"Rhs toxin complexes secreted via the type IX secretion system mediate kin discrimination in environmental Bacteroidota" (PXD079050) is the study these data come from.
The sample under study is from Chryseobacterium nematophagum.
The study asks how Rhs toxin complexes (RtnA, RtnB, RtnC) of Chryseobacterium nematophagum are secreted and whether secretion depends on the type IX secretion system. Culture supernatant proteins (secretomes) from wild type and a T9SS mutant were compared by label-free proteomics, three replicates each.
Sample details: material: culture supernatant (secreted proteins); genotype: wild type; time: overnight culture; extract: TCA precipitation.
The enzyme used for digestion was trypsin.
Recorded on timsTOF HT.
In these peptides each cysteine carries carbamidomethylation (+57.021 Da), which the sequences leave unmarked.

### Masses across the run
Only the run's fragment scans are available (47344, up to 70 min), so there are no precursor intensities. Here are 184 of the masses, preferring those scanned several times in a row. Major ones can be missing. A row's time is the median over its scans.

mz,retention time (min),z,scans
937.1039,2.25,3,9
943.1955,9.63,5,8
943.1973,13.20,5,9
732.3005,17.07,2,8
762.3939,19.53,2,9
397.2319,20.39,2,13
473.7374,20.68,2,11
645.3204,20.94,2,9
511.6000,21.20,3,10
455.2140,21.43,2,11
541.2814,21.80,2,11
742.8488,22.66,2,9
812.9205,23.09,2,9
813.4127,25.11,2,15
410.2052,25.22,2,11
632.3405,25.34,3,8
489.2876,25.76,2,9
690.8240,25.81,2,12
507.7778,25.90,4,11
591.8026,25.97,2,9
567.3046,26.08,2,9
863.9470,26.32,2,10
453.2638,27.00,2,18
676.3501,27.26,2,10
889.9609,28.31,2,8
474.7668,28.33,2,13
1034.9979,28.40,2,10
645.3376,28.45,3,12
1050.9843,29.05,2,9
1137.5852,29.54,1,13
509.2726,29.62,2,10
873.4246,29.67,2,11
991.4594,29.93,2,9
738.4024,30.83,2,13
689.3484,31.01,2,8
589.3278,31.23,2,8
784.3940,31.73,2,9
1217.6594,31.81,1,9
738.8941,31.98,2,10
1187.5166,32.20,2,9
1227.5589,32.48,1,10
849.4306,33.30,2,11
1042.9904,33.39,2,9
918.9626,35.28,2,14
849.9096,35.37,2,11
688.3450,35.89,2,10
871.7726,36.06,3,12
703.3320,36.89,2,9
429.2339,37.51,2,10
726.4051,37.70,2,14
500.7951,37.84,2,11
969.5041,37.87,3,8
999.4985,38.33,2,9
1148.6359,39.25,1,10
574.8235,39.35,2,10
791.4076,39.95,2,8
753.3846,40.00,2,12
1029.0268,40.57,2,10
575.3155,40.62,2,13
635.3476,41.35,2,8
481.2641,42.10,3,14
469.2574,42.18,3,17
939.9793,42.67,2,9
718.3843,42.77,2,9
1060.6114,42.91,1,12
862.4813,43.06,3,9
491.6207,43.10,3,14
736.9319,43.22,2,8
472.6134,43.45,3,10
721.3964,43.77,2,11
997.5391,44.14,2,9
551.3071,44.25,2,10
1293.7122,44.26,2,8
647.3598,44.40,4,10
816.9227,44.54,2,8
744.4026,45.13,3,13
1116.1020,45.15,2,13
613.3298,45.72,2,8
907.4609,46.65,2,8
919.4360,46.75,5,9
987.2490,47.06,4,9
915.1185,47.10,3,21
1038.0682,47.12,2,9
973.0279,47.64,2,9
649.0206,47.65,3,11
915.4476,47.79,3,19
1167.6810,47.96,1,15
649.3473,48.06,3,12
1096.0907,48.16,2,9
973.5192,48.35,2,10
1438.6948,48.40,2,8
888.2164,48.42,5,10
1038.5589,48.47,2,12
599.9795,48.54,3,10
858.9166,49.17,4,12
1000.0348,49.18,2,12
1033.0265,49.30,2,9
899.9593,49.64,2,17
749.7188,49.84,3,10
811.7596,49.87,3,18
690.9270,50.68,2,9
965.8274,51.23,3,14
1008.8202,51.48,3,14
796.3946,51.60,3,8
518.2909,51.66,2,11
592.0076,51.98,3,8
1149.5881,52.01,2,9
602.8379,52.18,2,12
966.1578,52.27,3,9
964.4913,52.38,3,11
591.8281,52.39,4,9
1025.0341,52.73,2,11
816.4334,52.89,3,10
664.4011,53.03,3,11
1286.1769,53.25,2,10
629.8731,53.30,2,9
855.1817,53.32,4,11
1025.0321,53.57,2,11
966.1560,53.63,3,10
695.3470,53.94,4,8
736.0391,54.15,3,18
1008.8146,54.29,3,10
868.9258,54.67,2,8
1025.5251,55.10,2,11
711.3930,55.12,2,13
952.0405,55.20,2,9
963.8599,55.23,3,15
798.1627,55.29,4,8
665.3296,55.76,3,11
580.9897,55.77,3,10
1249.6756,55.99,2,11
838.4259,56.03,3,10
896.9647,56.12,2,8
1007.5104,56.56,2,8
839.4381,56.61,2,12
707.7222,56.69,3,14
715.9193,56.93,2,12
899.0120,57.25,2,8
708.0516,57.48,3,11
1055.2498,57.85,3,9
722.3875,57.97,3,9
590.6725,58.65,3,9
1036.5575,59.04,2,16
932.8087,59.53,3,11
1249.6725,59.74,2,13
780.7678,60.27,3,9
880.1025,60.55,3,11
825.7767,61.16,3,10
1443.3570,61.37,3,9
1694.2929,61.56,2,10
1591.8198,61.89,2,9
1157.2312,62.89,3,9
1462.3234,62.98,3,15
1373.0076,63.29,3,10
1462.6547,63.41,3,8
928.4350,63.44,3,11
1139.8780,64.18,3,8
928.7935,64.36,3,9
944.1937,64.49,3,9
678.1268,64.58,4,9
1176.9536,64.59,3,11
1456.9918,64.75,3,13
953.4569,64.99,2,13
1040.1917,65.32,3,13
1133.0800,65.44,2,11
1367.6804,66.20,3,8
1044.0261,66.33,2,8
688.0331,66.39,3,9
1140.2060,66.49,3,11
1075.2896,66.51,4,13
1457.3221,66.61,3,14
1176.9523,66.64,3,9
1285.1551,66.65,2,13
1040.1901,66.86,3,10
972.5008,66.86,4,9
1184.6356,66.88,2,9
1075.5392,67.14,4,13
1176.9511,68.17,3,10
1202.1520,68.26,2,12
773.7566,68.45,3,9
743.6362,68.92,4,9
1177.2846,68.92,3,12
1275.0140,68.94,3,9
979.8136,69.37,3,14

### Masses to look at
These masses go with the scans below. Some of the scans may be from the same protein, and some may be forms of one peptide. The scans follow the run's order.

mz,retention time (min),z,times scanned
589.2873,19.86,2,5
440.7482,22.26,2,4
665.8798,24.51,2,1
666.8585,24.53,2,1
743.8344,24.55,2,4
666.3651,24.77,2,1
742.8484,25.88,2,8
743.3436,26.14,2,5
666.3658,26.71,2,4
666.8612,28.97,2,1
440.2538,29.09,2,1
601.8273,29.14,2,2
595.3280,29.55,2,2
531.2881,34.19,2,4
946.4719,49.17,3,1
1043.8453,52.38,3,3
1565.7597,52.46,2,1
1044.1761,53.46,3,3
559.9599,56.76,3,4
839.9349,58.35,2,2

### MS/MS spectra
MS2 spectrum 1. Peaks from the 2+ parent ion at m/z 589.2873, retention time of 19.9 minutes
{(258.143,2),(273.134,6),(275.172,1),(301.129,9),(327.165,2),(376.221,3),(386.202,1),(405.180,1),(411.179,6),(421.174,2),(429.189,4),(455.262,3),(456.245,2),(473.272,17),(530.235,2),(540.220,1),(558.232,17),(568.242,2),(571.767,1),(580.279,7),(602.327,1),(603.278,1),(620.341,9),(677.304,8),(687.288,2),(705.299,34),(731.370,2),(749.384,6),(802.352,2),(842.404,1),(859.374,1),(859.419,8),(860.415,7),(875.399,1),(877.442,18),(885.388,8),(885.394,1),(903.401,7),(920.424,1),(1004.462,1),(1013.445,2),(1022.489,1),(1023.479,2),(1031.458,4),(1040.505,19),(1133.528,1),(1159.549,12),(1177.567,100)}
Fragment annotation: y2 at 275.172; y3 at 376.221; y4 at 473.272; y5 at 620.341; y6 at 749.384; y7 at 877.442; y8 at 1040.505; b2 at 301.129; b3 at 429.189; b4 at 558.232; b5 at 705.299; b6 at 802.352; b7 at 903.401; b8 at 1031.458; y2-NH3 at 258.143; y4-H2O at 455.262; y4-NH3 at 456.245; y5-H2O at 602.327; y6-H2O at 731.370; y7-NH3 at 860.415; y8-H2O at 1022.489; y8-NH3 at 1023.479; b3-H2O at 411.179; b4-H2O at 540.220; b5-H2O at 687.288; b7-H2O at 885.388; b8-H2O at 1013.445; a2 at 273.134; a4 at 530.235; a5 at 677.304; precursor-H2O(2+) at 580.279; precursor at 1177.567; internal-PTQ at 327.165; internal-QEF at 405.180; internal-YQE at 421.174; internal-YQEF at 568.242
Peptide matches: {"HYQEFPTQK": "very strong"}
From: Uncharacterized protein (D1632_17050, A0A3M7L5L1)

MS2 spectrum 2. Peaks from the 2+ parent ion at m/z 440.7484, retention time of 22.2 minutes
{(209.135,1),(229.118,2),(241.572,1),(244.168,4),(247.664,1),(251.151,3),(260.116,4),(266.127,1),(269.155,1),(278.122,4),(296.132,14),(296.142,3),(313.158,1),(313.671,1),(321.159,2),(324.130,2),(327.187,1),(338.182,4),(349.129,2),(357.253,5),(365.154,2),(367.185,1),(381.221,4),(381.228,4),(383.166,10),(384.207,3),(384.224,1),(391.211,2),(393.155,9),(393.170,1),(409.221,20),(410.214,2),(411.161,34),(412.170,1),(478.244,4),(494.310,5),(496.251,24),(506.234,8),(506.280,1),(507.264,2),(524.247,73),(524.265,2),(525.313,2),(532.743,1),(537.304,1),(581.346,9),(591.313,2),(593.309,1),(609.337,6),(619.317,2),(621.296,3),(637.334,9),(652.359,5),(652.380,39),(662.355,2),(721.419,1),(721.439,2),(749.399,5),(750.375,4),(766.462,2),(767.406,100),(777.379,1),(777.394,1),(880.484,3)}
Fragment annotation: y2 at 244.168; y3 at 357.253; y4 at 494.310; y5 at 581.346; y6 at 652.380; y7 at 767.406; y7(2+) at 384.207; b2 at 229.118; b5 at 524.247; b6 at 637.334; y7-H2O at 749.399; y7-NH3 at 750.375; b5-H2O at 506.234; b6-H2O at 619.317; a5 at 496.251; a6 at 609.337; internal-HL at 251.151; internal-SHL at 338.182; internal-ASHL at 409.221; internal-N[Deamidated]ASH at 411.161
Peptide matches: {"IN[Deamidated]ASHLPK": "very strong"}
From: Uncharacterized protein (D1632_17050, A0A3M7L5L1)

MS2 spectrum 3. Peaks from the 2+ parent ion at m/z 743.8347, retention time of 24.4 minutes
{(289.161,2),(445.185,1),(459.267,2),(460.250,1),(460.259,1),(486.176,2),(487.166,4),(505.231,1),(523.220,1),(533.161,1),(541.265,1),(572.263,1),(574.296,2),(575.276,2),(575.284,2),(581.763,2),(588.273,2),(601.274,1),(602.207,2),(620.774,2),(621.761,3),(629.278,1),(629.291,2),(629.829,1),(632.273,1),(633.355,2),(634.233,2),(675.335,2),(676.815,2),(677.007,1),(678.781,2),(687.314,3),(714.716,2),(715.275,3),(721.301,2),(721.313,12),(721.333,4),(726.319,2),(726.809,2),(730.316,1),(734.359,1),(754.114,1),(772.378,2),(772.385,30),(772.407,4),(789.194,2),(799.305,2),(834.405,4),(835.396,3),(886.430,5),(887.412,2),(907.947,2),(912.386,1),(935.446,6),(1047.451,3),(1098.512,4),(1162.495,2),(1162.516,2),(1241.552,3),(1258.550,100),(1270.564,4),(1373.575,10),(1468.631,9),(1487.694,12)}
Fragment annotation: y2 at 289.161; y4 at 459.267; y5 at 574.296; y6 at 675.335; y7 at 772.385; y8 at 887.412; y9 at 1047.451; y11 at 1258.550; y12 at 1373.575; b6 at 715.275; y11-H2O(2+) at 620.774; y12-NH3(2+) at 678.781
Peptide matches: {"IDPNCN[Deamidated]PTN[Deamidated]GINR": "moderate", "IDPN[Deamidated]CNPTN[Deamidated]GINR": "very weak"}
The site of the modification is ambiguous.
From: Uncharacterized protein (D1632_17050, A0A3M7L5L1)

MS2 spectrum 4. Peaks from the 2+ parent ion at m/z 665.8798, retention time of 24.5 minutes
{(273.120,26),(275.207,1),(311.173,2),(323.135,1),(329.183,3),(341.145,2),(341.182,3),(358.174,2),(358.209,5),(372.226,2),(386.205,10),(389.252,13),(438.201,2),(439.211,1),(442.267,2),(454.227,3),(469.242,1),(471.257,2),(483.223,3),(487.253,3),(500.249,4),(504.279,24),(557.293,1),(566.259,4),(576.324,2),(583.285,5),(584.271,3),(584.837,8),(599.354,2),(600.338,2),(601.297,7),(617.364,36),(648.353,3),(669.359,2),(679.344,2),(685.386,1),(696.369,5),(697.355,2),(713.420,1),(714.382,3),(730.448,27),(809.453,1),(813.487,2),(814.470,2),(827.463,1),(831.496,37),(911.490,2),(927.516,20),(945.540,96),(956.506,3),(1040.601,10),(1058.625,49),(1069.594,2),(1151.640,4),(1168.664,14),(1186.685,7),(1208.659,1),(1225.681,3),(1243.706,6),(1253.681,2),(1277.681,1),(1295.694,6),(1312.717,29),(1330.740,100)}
Fragment annotation: y2 at 275.207; y3 at 389.252; y4 at 504.279; y5 at 617.364; y6 at 730.448; y7 at 831.496; y8 at 945.540; y9 at 1058.625; y10 at 1186.685; y11 at 1243.706; b3 at 273.120; b4 at 386.205; b5 at 500.249; b6 at 601.297; b7 at 714.382; b8 at 827.463; y3-NH3 at 372.226; y4-NH3 at 487.253; y5-H2O at 599.354; y5-NH3 at 600.338; y6-NH3 at 713.420; y7-H2O at 813.487; y7-NH3 at 814.470; y10-H2O at 1168.664; y10-H2O(2+) at 584.837; b5-NH3 at 483.223; b6-H2O at 583.285; b6-NH3 at 584.271; b7-H2O at 696.369; b7-NH3 at 697.355; b8-H2O at 809.453; a4 at 358.209; precursor at 1330.740; internal-INT-H2O at 311.173; internal-INT at 329.183; internal-DNK at 358.174; internal-INTI at 442.267; internal-IDNK at 471.257
Peptide matches: {"SGQINTIIDNKK": "strong"}
From: Uncharacterized protein (D1632_17050, A0A3M7L5L1)

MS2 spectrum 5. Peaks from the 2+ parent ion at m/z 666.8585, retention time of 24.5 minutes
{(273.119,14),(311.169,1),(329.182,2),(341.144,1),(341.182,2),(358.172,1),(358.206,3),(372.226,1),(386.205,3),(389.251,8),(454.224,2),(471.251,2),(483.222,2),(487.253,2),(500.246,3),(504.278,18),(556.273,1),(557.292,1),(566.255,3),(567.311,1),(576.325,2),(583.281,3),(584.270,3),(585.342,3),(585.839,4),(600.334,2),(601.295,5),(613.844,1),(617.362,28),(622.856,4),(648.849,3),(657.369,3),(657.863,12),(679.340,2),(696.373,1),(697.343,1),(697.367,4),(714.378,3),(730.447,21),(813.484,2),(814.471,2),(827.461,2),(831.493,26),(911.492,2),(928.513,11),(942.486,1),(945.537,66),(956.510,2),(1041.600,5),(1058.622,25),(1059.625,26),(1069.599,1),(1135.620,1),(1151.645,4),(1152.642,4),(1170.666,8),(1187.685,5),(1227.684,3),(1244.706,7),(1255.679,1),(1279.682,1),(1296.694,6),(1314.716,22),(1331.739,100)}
Fragment annotation: y3 at 389.251; y4 at 504.278; y5 at 617.362; y6 at 730.447; y7 at 831.493; y8 at 945.537; y9 at 1058.622; y3-NH3 at 372.226; y4-NH3 at 487.253; y5-NH3 at 600.334; y7-H2O at 813.484; y7-NH3 at 814.471; y8-NH3 at 928.513; y9-NH3 at 1041.600; y11-H2O(2+) at 613.844; b5-H2O at 483.222; b6-H2O at 584.270; internal-INT at 329.182; internal-DNK at 358.172; y9+i at 1059.625
Peptide matches: {"SGQ[Deamidated]INTIIDNKK isolated at M+1": "moderate", "SGQIN[Deamidated]TIIDNKK isolated at M+1": "very weak"}
From: Uncharacterized protein (D1632_17050, A0A3M7L5L1)

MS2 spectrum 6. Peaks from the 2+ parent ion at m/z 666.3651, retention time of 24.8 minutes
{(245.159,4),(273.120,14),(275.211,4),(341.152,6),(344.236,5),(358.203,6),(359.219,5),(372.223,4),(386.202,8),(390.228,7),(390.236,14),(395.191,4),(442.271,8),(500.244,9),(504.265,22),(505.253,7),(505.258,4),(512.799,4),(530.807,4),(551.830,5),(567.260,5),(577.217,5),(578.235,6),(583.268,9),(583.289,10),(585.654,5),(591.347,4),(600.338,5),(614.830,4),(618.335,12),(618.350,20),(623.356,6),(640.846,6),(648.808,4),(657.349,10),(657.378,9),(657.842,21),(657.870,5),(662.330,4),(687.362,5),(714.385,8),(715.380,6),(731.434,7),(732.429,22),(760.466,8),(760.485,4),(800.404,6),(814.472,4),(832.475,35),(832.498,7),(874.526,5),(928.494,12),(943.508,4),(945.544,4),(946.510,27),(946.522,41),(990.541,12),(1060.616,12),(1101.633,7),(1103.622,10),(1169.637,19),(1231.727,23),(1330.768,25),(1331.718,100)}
Compared with scan 4, the neutral mass is about 0.97 Da heavier. Recurring here: that scan's b3, b4, b5, b7 and y2. Shifted by that mass: scan 4's y4 to 505.258, y5 to 618.350, y6 to 731.434, y7 to 832.475, y8 to 946.522.
Fragment annotation: y2 at 275.211; y3 at 390.236; y4 at 505.258; y5 at 618.350; y6 at 731.434; y7 at 832.475; y8 at 946.522; b3 at 273.120; b4 at 386.202; b5 at 500.244; b7 at 714.385; y3-H2O at 372.223; y5-H2O at 600.338; y7-H2O at 814.472; y8-H2O at 928.494; y10-H2O at 1169.637; b6-H2O at 583.289; precursor-H2O(2+) at 657.349; precursor-NH3(2+) at 657.842; precursor at 1331.718
Peptide matches: {"SGQINTIIDN[Deamidated]KK": "very strong"}
From: Uncharacterized protein (D1632_17050, A0A3M7L5L1)

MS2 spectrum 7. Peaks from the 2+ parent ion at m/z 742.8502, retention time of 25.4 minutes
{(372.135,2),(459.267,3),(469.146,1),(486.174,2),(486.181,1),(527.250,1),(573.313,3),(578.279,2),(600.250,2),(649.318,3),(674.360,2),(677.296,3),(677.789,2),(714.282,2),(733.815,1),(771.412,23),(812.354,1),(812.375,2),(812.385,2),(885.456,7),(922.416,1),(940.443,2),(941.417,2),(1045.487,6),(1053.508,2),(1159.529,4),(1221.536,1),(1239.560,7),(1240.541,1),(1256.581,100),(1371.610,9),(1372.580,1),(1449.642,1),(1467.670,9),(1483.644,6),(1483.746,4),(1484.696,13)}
Fragment annotation: y4 at 459.267; y5 at 573.313; y6 at 674.360; y7 at 771.412; y8 at 885.456; y9 at 1045.487; y10 at 1159.529; y11 at 1256.581; y12 at 1371.610; b5 at 600.250; b6 at 714.282; y11-NH3 at 1239.560; y12-NH3(2+) at 677.789; precursor at 1484.696; internal-PNC at 372.135; internal-PNCN at 486.174
Peptide matches: {"IDPNCNPTNGINR": "very strong"}
From: Uncharacterized protein (D1632_17050, A0A3M7L5L1)
Probably mixed in: SENTLQYASTNEK/2 at m/z 742.84, with y5 at 578.279; y6 at 649.318; y7 at 812.385; y8 at 940.443

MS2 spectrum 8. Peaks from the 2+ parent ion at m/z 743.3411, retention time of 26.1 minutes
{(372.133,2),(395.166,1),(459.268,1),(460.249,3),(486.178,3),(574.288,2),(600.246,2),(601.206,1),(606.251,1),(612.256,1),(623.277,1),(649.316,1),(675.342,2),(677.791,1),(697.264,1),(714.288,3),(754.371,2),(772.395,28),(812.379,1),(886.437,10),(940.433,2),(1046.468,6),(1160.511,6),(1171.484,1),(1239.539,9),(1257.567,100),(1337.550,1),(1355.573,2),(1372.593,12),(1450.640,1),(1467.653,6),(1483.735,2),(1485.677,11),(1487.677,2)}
Compared with scan 7, the neutral mass is about 0.98 Da heavier. The peaks in common include that scan's b5, b6 and y4. Moved by the same mass: scan 7's y6 to 675.342, y7 to 772.395, y8 to 886.437, y9 to 1046.468, y10 to 1160.511.
Fragment annotation: y4 at 459.268; y6 at 675.342; y7 at 772.395; y8 at 886.437; y9 at 1046.468; y10 at 1160.511; y11 at 1257.567; y12 at 1372.593; b5 at 600.246; b6 at 714.288; y12-NH3 at 1355.573; y12-H2O(2+) at 677.791; b6-NH3 at 697.264; precursor at 1485.677; internal-PNC at 372.133; internal-PNCN at 486.178
Peptide matches: {"IDPNCNPTN[Deamidated]GINR": "strong", "IDPNCNPTNGIN[Deamidated]R": "very weak"}
The site of the modification is ambiguous.
From: Uncharacterized protein (D1632_17050, A0A3M7L5L1)

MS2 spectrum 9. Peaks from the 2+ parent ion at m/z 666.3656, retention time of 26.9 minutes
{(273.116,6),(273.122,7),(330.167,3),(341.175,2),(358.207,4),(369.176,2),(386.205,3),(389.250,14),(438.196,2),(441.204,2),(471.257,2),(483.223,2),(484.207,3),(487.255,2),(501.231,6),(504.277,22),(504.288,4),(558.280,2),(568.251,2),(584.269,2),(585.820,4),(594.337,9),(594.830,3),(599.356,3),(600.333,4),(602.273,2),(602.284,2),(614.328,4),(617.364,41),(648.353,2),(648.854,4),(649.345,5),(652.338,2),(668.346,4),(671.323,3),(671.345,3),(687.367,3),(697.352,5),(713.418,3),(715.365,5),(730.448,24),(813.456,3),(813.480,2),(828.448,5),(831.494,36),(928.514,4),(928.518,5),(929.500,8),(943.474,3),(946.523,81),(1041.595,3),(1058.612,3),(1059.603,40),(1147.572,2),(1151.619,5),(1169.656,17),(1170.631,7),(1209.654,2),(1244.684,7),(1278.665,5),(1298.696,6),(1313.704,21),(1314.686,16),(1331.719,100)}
The same precursor as scan 6, but 2 min later. A modification may sit on another residue here, which would move the fragments between the two sites. Recurring here: scan 6's b3, b4 and y8.
Fragment annotation: y3 at 389.250; y4 at 504.277; y5 at 617.364; y6 at 730.448; y7 at 831.494; y8 at 946.523; y9 at 1059.603; y10(2+) at 594.337; y11 at 1244.684; b3 at 273.122; b4 at 386.205; b5 at 501.231; b6 at 602.273; b7 at 715.365; b8 at 828.448; b9 at 943.474; y4-NH3 at 487.255; y5-H2O at 599.356; y5-NH3 at 600.333; y6-NH3 at 713.418; y7-H2O at 813.480; y8-H2O at 928.514; y8-NH3 at 929.500; y9-H2O at 1041.595; y10-H2O at 1169.656; y10-NH3 at 1170.631; y10-NH3(2+) at 585.820; y11-NH3(2+) at 614.328; b4-NH3 at 369.176; b5-H2O at 483.223; b5-NH3 at 484.207; b6-H2O at 584.269; b7-H2O at 697.352; a4 at 358.207; a7 at 687.367; precursor at 1331.719; internal-IN[Deamidated]T at 330.167; internal-IDNK at 471.257
Peptide matches: {"SGQIN[Deamidated]TIIDNKK": "very strong"}
From: Uncharacterized protein (D1632_17050, A0A3M7L5L1)

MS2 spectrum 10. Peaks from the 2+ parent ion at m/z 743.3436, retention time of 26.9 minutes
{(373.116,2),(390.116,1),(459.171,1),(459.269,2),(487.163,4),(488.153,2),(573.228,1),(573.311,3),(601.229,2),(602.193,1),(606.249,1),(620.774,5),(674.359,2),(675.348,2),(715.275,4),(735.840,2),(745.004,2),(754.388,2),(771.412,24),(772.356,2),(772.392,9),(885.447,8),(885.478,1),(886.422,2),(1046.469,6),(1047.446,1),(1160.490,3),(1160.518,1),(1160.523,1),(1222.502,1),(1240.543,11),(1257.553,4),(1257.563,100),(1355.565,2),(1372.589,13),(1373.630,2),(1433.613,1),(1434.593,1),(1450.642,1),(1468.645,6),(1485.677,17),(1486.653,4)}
Same precursor as scan 8. A modification may sit on another residue here, which would move the fragments between the two sites. Shared peaks include that scan's y4, y10, y11 and y12.
Fragment annotation: y4 at 459.269; y5 at 573.311; y6 at 674.359; y7 at 771.412; y8 at 885.447; y10 at 1160.518; y11 at 1257.563; y12 at 1372.589; b5 at 601.229; b6 at 715.275; y7-NH3 at 754.388; y11-NH3 at 1240.543; y11-NH3(2+) at 620.774; y12-NH3 at 1355.565; precursor at 1485.677; internal-PN[Deamidated]C at 373.116; internal-PN[Deamidated]CN at 487.163
Peptide matches: {"IDPN[Deamidated]CNPTNGINR": "moderate", "IDPNCN[Deamidated]PTNGINR": "very weak"}
The site of the modification is ambiguous.
From: Uncharacterized protein (D1632_17050, A0A3M7L5L1)

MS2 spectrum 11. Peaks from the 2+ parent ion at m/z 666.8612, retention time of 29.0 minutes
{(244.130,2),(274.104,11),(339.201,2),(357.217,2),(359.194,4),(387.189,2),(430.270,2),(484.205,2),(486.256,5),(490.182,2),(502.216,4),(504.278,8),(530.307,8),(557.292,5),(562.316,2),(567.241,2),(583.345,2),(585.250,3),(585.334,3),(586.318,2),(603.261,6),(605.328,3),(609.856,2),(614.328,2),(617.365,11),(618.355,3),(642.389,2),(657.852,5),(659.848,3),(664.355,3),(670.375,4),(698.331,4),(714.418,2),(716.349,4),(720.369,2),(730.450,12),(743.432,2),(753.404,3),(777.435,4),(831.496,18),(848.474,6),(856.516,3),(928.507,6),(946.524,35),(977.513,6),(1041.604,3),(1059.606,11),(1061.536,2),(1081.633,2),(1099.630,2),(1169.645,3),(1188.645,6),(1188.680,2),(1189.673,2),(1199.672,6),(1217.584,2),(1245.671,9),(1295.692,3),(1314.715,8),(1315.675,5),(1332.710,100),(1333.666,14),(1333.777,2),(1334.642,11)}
Relative to scan 9, the neutral mass is about 0.99 Da heavier. Shared peaks include that scan's y4, y5, y6, y7, y8 and y9. Moved by the same mass: scan 9's b4 to 387.189, b5 to 502.216, b6 to 603.261, b7 to 716.349, y11 to 1245.671.
Fragment annotation: y4 at 504.278; y5 at 617.365; y6 at 730.450; y7 at 831.496; y8 at 946.524; y9 at 1059.606; y9(2+) at 530.307; y10 at 1188.645; y11 at 1245.671; b3 at 274.104; b4 at 387.189; b5 at 502.216; b6 at 603.261; b7 at 716.349; y6-NH3(2+) at 357.217; y8-H2O at 928.507; y9-H2O at 1041.604; y10-NH3(2+) at 586.318; b5-H2O at 484.205; b6-H2O at 585.250; b7-H2O at 698.331; a4 at 359.194; precursor-H2O(2+) at 657.852; precursor at 1332.710
Peptide matches: {"SGQ[Deamidated]IN[Deamidated]TIIDNKK": "very strong"}
From: Uncharacterized protein (D1632_17050, A0A3M7L5L1)

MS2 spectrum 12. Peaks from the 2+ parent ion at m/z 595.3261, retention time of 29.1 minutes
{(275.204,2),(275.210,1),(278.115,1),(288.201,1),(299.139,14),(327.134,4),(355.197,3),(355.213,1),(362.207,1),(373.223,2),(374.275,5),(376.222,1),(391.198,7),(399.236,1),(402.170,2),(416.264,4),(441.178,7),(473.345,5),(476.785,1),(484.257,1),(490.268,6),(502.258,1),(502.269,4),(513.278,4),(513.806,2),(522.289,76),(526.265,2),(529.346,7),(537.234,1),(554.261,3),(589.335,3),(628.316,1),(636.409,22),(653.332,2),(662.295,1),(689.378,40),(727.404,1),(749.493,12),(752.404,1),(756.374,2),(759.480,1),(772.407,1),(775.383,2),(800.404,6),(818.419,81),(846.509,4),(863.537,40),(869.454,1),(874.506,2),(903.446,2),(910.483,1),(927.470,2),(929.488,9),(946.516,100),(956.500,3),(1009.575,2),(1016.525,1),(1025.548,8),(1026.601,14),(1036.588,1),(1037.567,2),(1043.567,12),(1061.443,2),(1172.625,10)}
Fragment annotation: y2 at 275.210; y3 at 374.275; y4 at 473.345; y5 at 636.409; y6 at 749.493; y7 at 863.537; y8 at 1026.601; y8(2+) at 513.806; b2 at 327.134; b3 at 441.178; b4 at 554.261; b8 at 1043.567; b8(2+) at 522.289; y7-NH3 at 846.509; y8-NH3 at 1009.575; b4-NH3 at 537.234; b8-H2O at 1025.548; b8-H2O(2+) at 513.278; a2 at 299.139; a4 at 526.265; internal-YN at 278.115; internal-YVV at 362.207; internal-IYV at 376.222; internal-YNI at 391.198; internal-NIYV at 490.268
Peptide matches: {"YYNIYVVKK": "strong"}
From: Uncharacterized protein (D1632_17050, A0A3M7L5L1)

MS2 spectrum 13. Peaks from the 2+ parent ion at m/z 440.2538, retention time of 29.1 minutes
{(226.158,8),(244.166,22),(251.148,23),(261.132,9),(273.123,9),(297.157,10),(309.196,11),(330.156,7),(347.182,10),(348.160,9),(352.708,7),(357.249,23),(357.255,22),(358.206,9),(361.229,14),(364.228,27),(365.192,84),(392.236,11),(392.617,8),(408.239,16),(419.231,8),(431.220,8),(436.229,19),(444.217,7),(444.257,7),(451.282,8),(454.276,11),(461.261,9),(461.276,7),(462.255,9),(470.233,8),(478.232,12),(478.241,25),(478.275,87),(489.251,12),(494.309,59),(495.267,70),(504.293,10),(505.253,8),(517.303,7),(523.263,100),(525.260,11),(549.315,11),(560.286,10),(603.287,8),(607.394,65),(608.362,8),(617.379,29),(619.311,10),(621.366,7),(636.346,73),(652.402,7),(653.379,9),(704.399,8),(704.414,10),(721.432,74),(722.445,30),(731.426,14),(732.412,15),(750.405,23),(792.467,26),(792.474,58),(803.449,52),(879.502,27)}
Against scan 2, the neutral mass is about 0.99 Da lighter. The peaks in common include that scan's y2, y3 and y4. Shifted by that mass: that scan's b5 to 523.263, b6 to 636.346.
Fragment annotation: y2 at 244.166; y3 at 357.249; y4 at 494.309; b5 at 523.263; b6 at 636.346; b5-H2O at 505.253; a5 at 495.267; precursor at 879.502
Peptide matches: {"INASHLPK": "strong"}
From: Uncharacterized protein (D1632_17050, A0A3M7L5L1)

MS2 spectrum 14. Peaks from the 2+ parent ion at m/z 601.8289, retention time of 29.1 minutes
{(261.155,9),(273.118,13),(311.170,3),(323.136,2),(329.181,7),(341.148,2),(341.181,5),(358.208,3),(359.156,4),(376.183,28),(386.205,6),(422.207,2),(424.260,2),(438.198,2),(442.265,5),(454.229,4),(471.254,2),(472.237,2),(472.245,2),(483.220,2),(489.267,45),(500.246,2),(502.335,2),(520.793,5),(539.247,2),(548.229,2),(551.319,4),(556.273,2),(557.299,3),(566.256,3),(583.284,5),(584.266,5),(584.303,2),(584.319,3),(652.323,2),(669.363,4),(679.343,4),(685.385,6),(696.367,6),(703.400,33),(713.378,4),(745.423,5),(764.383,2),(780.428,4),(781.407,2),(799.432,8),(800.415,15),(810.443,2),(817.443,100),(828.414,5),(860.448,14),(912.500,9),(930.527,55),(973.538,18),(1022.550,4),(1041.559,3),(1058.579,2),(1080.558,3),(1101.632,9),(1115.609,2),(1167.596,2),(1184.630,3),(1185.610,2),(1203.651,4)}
Compared with scan 4, the neutral mass is about 128.10 Da lighter. Shared peaks include that scan's b3, b4 and b5. Moved by the same mass: that scan's y3 to 261.155 (y2 here), y4 to 376.183 (y3 here), y5 to 489.267 (y4 here), y7 to 703.400 (y6 here), y8 to 817.443 (y7 here).
Fragment annotation: y2 at 261.155; y3 at 376.183; y4 at 489.267; y6 at 703.400; y7 at 817.443; y8 at 930.527; y9 at 1058.579; y10 at 1115.609; b3 at 273.118; b4 at 386.205; b5 at 500.246; y3-NH3 at 359.156; y4-H2O at 471.254; y4-NH3 at 472.237; y6-H2O at 685.385; y7-H2O at 799.432; y7-NH3 at 800.415; y9-NH3 at 1041.559; y9-H2O(2+) at 520.793; b5-NH3 at 483.220; b6-H2O at 583.284; b6-NH3 at 584.266; b7-H2O at 696.367; b8-NH3 at 810.443; a4 at 358.208; internal-INT-H2O at 311.170; internal-INT at 329.181; internal-INTI at 442.265
Peptide matches: {"SGQINTIIDNK": "very strong"}
From: Uncharacterized protein (D1632_17050, A0A3M7L5L1)

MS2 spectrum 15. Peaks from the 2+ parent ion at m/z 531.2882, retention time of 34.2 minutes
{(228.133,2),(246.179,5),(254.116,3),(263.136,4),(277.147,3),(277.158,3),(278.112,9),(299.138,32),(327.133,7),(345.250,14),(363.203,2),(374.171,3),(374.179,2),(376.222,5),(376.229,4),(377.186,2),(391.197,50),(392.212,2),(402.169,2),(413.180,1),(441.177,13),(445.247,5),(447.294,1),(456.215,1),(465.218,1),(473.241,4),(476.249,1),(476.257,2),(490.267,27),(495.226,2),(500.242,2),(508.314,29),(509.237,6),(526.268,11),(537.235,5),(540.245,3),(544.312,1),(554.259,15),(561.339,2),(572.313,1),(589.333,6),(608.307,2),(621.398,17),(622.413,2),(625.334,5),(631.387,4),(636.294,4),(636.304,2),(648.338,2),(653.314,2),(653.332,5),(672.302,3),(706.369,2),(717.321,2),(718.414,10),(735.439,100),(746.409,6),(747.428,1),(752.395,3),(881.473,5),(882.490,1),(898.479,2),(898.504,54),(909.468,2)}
Compared with scan 12, the neutral mass is about 128.08 Da lighter. Recurring here: that scan's b2, b3 and b4.
Fragment annotation: y2 at 246.179; y3 at 345.250; y4 at 508.314; y5 at 621.398; y6 at 735.439; y7 at 898.504; b2 at 327.133; b3 at 441.177; b4 at 554.259; b5 at 717.321; y6-NH3 at 718.414; y7-NH3 at 881.473; b4-NH3 at 537.235; a2 at 299.138; a3 at 413.180; a4 at 526.268; internal-NI at 228.133; internal-YV at 263.136; internal-YN at 278.112; internal-IYV at 376.222; internal-YNI at 391.197; internal-NIYV at 490.267
Peptide matches: {"YYNIYVVK": "very strong"}
From: Uncharacterized protein (D1632_17050, A0A3M7L5L1)

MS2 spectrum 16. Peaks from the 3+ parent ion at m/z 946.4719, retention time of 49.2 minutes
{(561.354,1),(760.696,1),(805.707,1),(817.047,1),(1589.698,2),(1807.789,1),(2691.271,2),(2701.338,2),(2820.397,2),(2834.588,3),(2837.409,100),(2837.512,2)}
Fragment annotation: y5 at 561.354; b13 at 1589.698; b15 at 1807.789; b23 at 2691.271; precursor at 2837.409
Peptide matches: {"HYEEFPTQKAQDDAFNLELSTLIK": "weak"}
From: Uncharacterized protein (D1632_17050, A0A3M7L5L1) (or a close relative), if the peptide is right

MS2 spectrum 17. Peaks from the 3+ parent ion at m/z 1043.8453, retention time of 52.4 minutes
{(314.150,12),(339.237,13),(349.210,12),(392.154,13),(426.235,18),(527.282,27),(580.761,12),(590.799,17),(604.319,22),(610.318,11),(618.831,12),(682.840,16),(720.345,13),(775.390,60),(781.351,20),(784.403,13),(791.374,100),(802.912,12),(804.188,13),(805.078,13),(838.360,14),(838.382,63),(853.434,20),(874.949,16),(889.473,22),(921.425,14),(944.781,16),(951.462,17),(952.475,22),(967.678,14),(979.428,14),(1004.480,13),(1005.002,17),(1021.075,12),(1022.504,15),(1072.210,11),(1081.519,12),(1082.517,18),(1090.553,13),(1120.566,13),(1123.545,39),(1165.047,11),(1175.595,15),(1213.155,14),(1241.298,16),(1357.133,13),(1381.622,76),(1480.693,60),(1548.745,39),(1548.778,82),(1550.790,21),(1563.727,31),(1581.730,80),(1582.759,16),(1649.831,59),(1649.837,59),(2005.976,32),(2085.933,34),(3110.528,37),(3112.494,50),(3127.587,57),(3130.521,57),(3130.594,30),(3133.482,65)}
Fragment annotation: y3 at 349.210; y6 at 781.351; y7 at 838.382; y8 at 951.462; y9 at 1022.504; y10 at 1123.545; y12(2+) at 682.840; y14 at 1548.778; y15 at 1649.831; y16(2+) at 874.949; b6 at 604.319; b9 at 921.425; b14 at 1381.622; b15 at 1480.693; b16 at 1581.730; y9-H2O at 1004.480; b16-H2O at 1563.727; internal-PSQI at 426.235; internal-PSQIT at 527.282
Peptide matches: {"YINGGVDTTSSTNAVTPSQITALGMWDTTK": "strong"}
From: Uncharacterized protein (D1632_17050, A0A3M7L5L1)

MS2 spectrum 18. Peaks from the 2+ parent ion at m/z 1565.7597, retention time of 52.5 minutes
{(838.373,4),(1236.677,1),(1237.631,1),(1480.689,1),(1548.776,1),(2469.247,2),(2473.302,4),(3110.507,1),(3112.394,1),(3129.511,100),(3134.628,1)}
Fragment annotation: y7 at 838.373; y14 at 1548.776; b15 at 1480.689; precursor at 3129.511
Peptide matches: {"YINGGVDTTSSTNAVTPSQITALGMWDTTK isolated at M+1": "weak"}
From: Uncharacterized protein (D1632_17050, A0A3M7L5L1), if the peptide is right

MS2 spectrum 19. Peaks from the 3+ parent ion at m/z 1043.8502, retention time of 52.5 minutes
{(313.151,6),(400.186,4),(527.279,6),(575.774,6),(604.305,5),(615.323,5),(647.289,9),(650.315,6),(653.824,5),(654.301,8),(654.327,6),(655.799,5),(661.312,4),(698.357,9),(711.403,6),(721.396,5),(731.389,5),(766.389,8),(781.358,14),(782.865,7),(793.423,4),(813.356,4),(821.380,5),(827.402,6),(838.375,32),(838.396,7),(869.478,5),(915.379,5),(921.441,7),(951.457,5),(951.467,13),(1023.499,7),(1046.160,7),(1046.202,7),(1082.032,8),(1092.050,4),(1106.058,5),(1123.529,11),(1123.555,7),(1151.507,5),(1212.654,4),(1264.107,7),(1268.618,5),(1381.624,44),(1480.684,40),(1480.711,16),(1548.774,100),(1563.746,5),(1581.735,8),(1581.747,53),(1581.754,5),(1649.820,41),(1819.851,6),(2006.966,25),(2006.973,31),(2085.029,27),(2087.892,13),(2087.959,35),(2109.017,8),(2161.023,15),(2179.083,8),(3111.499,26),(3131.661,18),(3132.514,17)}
Same precursor as scan 17 and at about the same time. The peaks in common include scan 17's b15, b16, y6, y7, y8, y10, y14 and y15.
Fragment annotation: y5 at 650.315; y6 at 781.358; y7 at 838.375; y8 at 951.457; y10 at 1123.555; y14 at 1548.774; y15 at 1649.820; b6 at 604.305; b9 at 921.441; b14 at 1381.624; b15 at 1480.684; b16 at 1581.735; b20 at 2006.966; b22 at 2179.083; y14-NH3(2+) at 766.389; b16-H2O at 1563.746; b22-H2O at 2161.023; internal-PSQ at 313.151; internal-PSQIT at 527.279
Peptide matches: {"YINGGVDTTSSTNAVTPSQITALGMWDTTK": "strong"}
From: Uncharacterized protein (D1632_17050, A0A3M7L5L1)

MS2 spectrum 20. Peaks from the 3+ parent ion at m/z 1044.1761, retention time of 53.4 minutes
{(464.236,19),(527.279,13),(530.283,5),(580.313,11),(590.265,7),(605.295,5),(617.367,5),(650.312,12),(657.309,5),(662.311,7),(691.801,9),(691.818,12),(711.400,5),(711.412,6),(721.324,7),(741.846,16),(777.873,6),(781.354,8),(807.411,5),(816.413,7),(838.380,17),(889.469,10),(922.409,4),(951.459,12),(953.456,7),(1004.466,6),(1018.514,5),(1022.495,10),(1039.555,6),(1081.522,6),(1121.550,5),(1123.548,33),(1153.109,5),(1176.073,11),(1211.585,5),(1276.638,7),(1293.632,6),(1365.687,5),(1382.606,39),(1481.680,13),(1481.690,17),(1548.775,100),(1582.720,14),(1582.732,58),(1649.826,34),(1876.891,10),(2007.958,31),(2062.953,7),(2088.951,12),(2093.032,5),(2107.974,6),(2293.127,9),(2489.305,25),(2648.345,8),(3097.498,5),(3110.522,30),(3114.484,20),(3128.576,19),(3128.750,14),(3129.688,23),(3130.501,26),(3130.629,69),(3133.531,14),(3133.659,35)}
Compared with scan 19, the neutral mass is about 0.98 Da heavier. Shared peaks include that scan's y5, y6, y7, y8, y10, y14 and y15. Shifted by that mass: scan 19's b6 to 605.295, b9 to 922.409, b14 to 1382.606, b15 to 1481.680, b16 to 1582.720.
Fragment annotation: y4 at 464.236; y5 at 650.312; y6 at 781.354; y7 at 838.380; y8 at 951.459; y9 at 1022.495; y10 at 1123.548; y14 at 1548.775; y15 at 1649.826; b6 at 605.295; b9 at 922.409; b14 at 1382.606; b15 at 1481.680; b16 at 1582.720; b20 at 2007.958; b23 at 2293.127; y15-H2O(2+) at 816.413; precursor at 3130.501
Peptide matches: {"YIN[Deamidated]GGVDTTSSTNAVTPSQITALGMWDTTK": "moderate"}
From: Uncharacterized protein (D1632_17050, A0A3M7L5L1), if the peptide is right

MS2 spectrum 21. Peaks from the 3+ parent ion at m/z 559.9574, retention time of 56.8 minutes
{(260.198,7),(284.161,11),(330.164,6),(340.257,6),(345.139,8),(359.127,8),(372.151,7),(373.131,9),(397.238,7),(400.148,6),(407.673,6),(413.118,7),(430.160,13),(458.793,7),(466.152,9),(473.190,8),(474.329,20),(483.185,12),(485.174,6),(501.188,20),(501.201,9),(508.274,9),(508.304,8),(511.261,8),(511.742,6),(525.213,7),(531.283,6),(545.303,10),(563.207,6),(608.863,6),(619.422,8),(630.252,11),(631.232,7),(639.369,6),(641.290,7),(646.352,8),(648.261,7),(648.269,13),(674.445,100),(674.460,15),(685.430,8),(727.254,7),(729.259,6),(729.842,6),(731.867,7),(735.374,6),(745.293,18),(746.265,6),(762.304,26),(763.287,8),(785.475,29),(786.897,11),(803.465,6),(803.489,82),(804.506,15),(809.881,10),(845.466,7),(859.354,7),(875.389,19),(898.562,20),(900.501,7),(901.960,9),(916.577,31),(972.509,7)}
Fragment annotation: y2 at 260.198; y4 at 474.329; y6 at 674.445; y7 at 803.489; y8 at 916.577; y8(2+) at 458.793; b4 at 430.160; b5 at 501.188; b6 at 648.261; b7 at 762.304; b8 at 875.389; y7-H2O at 785.475; y8-H2O at 898.562; b5-H2O at 483.185; b6-H2O at 630.252; b6-NH3 at 631.232; internal-ELS at 330.164
Peptide matches: {"AQDDAFNLELSTLIK": "very strong"}
From: Uncharacterized protein (D1632_17050, A0A3M7L5L1)

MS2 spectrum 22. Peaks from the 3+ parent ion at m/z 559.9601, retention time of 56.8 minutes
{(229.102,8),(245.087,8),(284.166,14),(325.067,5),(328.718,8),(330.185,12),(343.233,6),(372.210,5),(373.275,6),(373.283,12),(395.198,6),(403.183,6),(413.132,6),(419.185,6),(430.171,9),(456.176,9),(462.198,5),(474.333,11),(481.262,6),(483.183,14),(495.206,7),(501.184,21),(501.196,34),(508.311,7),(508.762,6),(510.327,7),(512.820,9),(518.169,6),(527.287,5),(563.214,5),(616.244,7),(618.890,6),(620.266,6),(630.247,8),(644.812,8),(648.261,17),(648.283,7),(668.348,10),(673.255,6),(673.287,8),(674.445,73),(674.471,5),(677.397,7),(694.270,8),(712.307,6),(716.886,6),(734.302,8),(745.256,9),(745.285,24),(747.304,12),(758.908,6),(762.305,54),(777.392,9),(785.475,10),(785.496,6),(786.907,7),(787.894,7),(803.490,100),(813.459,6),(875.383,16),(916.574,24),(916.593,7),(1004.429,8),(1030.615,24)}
The same precursor as scan 21 and at about the same time. The peaks in common include that scan's b5, b6, b7, b8, y4, y6, y7 and y8.
Fragment annotation: y3 at 373.283; y4 at 474.333; y6 at 674.445; y7 at 803.490; y8 at 916.574; y9 at 1030.615; b5 at 501.196; b6 at 648.261; b7 at 762.305; b8 at 875.383; b9 at 1004.429; y6-H2O(2+) at 328.718; y7-H2O at 785.475; b4-NH3 at 413.132; b5-H2O at 483.183; b6-H2O at 630.247; b7-NH3 at 745.285; a6 at 620.266
Peptide matches: {"AQDDAFNLELSTLIK": "very strong"}
From: Uncharacterized protein (D1632_17050, A0A3M7L5L1)

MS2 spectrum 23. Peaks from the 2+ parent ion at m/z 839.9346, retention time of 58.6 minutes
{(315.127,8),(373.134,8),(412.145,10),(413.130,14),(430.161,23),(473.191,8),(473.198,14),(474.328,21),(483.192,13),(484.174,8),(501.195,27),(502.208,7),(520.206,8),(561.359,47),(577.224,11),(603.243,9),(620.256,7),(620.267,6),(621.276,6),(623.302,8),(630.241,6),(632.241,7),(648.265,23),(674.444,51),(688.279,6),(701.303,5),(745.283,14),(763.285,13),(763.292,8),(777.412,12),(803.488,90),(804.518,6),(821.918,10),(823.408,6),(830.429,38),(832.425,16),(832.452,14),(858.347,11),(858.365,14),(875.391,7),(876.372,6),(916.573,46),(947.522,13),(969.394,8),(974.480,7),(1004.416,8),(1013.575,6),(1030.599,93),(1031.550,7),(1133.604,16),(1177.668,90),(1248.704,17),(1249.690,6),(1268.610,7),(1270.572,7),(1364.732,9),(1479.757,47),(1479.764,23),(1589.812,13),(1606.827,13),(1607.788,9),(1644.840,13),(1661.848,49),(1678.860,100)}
Fragment annotation: y4 at 474.328; y5 at 561.359; y6 at 674.444; y7 at 803.488; y8 at 916.573; y9 at 1030.599; y10 at 1177.668; y11 at 1248.704; y14 at 1606.827; b3 at 315.127; b4 at 430.161; b5 at 501.195; b6 at 648.265; b8 at 875.391; b9 at 1004.416; y9-NH3 at 1013.575; y14-NH3 at 1589.812; b4-H2O at 412.145; b4-NH3 at 413.130; b5-H2O at 483.192; b5-NH3 at 484.174; b6-H2O at 630.241; b7-NH3 at 745.283; b8-NH3 at 858.365; a5 at 473.198; a6 at 620.267; precursor-H2O(2+) at 830.429; a6+i at 621.276
Peptide matches: {"AQDDAFNLELSTLIK isolated at M+1": "moderate", "AQDDAFN[Deamidated]LELSTLIK": "very weak"}
Either deamidation, or the instrument picked a heavier isotope.
From: Uncharacterized protein (D1632_17050, A0A3M7L5L1)

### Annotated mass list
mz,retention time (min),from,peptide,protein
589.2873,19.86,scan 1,HYQEFPTQK,Uncharacterized protein (A0A3M7L5L1)
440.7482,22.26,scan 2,IN[Deamidated]ASHLPK,Uncharacterized protein (A0A3M7L5L1)
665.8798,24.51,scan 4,SGQINTIIDNKK,Uncharacterized protein (A0A3M7L5L1)
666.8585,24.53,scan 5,SGQ[Deamidated]INTIIDNKK isolated at M+1 (uncertain),Uncharacterized protein (A0A3M7L5L1)
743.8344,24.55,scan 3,IDPNCN[Deamidated]PTN[Deamidated]GINR (site uncertain),Uncharacterized protein (A0A3M7L5L1)
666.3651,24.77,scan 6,SGQINTIIDN[Deamidated]KK,Uncharacterized protein (A0A3M7L5L1)
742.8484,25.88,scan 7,IDPNCNPTNGINR,Uncharacterized protein (A0A3M7L5L1)
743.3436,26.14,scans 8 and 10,IDPNCNPTN[Deamidated]GINR (site uncertain),Uncharacterized protein (A0A3M7L5L1)
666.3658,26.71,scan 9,SGQIN[Deamidated]TIIDNKK,Uncharacterized protein (A0A3M7L5L1)
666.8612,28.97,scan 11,SGQ[Deamidated]IN[Deamidated]TIIDNKK,Uncharacterized protein (A0A3M7L5L1)
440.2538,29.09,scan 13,INASHLPK,Uncharacterized protein (A0A3M7L5L1)
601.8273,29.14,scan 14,SGQINTIIDNK,Uncharacterized protein (A0A3M7L5L1)
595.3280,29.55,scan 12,YYNIYVVKK,Uncharacterized protein (A0A3M7L5L1)
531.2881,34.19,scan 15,YYNIYVVK,Uncharacterized protein (A0A3M7L5L1)
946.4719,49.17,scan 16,HYEEFPTQKAQDDAFNLELSTLIK (uncertain),"Uncharacterized protein (A0A3M7L5L1) (or a close relative), if the peptide is right"
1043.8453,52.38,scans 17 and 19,YINGGVDTTSSTNAVTPSQITALGMWDTTK,Uncharacterized protein (A0A3M7L5L1)
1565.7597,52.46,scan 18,YINGGVDTTSSTNAVTPSQITALGMWDTTK isolated at M+1 (uncertain),"Uncharacterized protein (A0A3M7L5L1), if the peptide is right"
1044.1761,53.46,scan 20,YIN[Deamidated]GGVDTTSSTNAVTPSQITALGMWDTTK (uncertain),"Uncharacterized protein (A0A3M7L5L1), if the peptide is right"
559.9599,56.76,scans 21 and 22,AQDDAFNLELSTLIK,Uncharacterized protein (A0A3M7L5L1)
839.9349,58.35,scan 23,AQDDAFNLELSTLIK isolated at M+1 (uncertain),Uncharacterized protein (A0A3M7L5L1)

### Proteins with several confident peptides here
- Scans 1, 2, 3, 4, 5, 6, 7, 8, 9, 10, 11, 12, 13, 14, 15, 17, 19, 21, 22 and 23: 9 peptides of Uncharacterized protein (D1632_17050, A0A3M7L5L1). These scans cover residues 37-72 and 135-194 of its 530 residues. Scans 16, 18 and 20 may belong here too.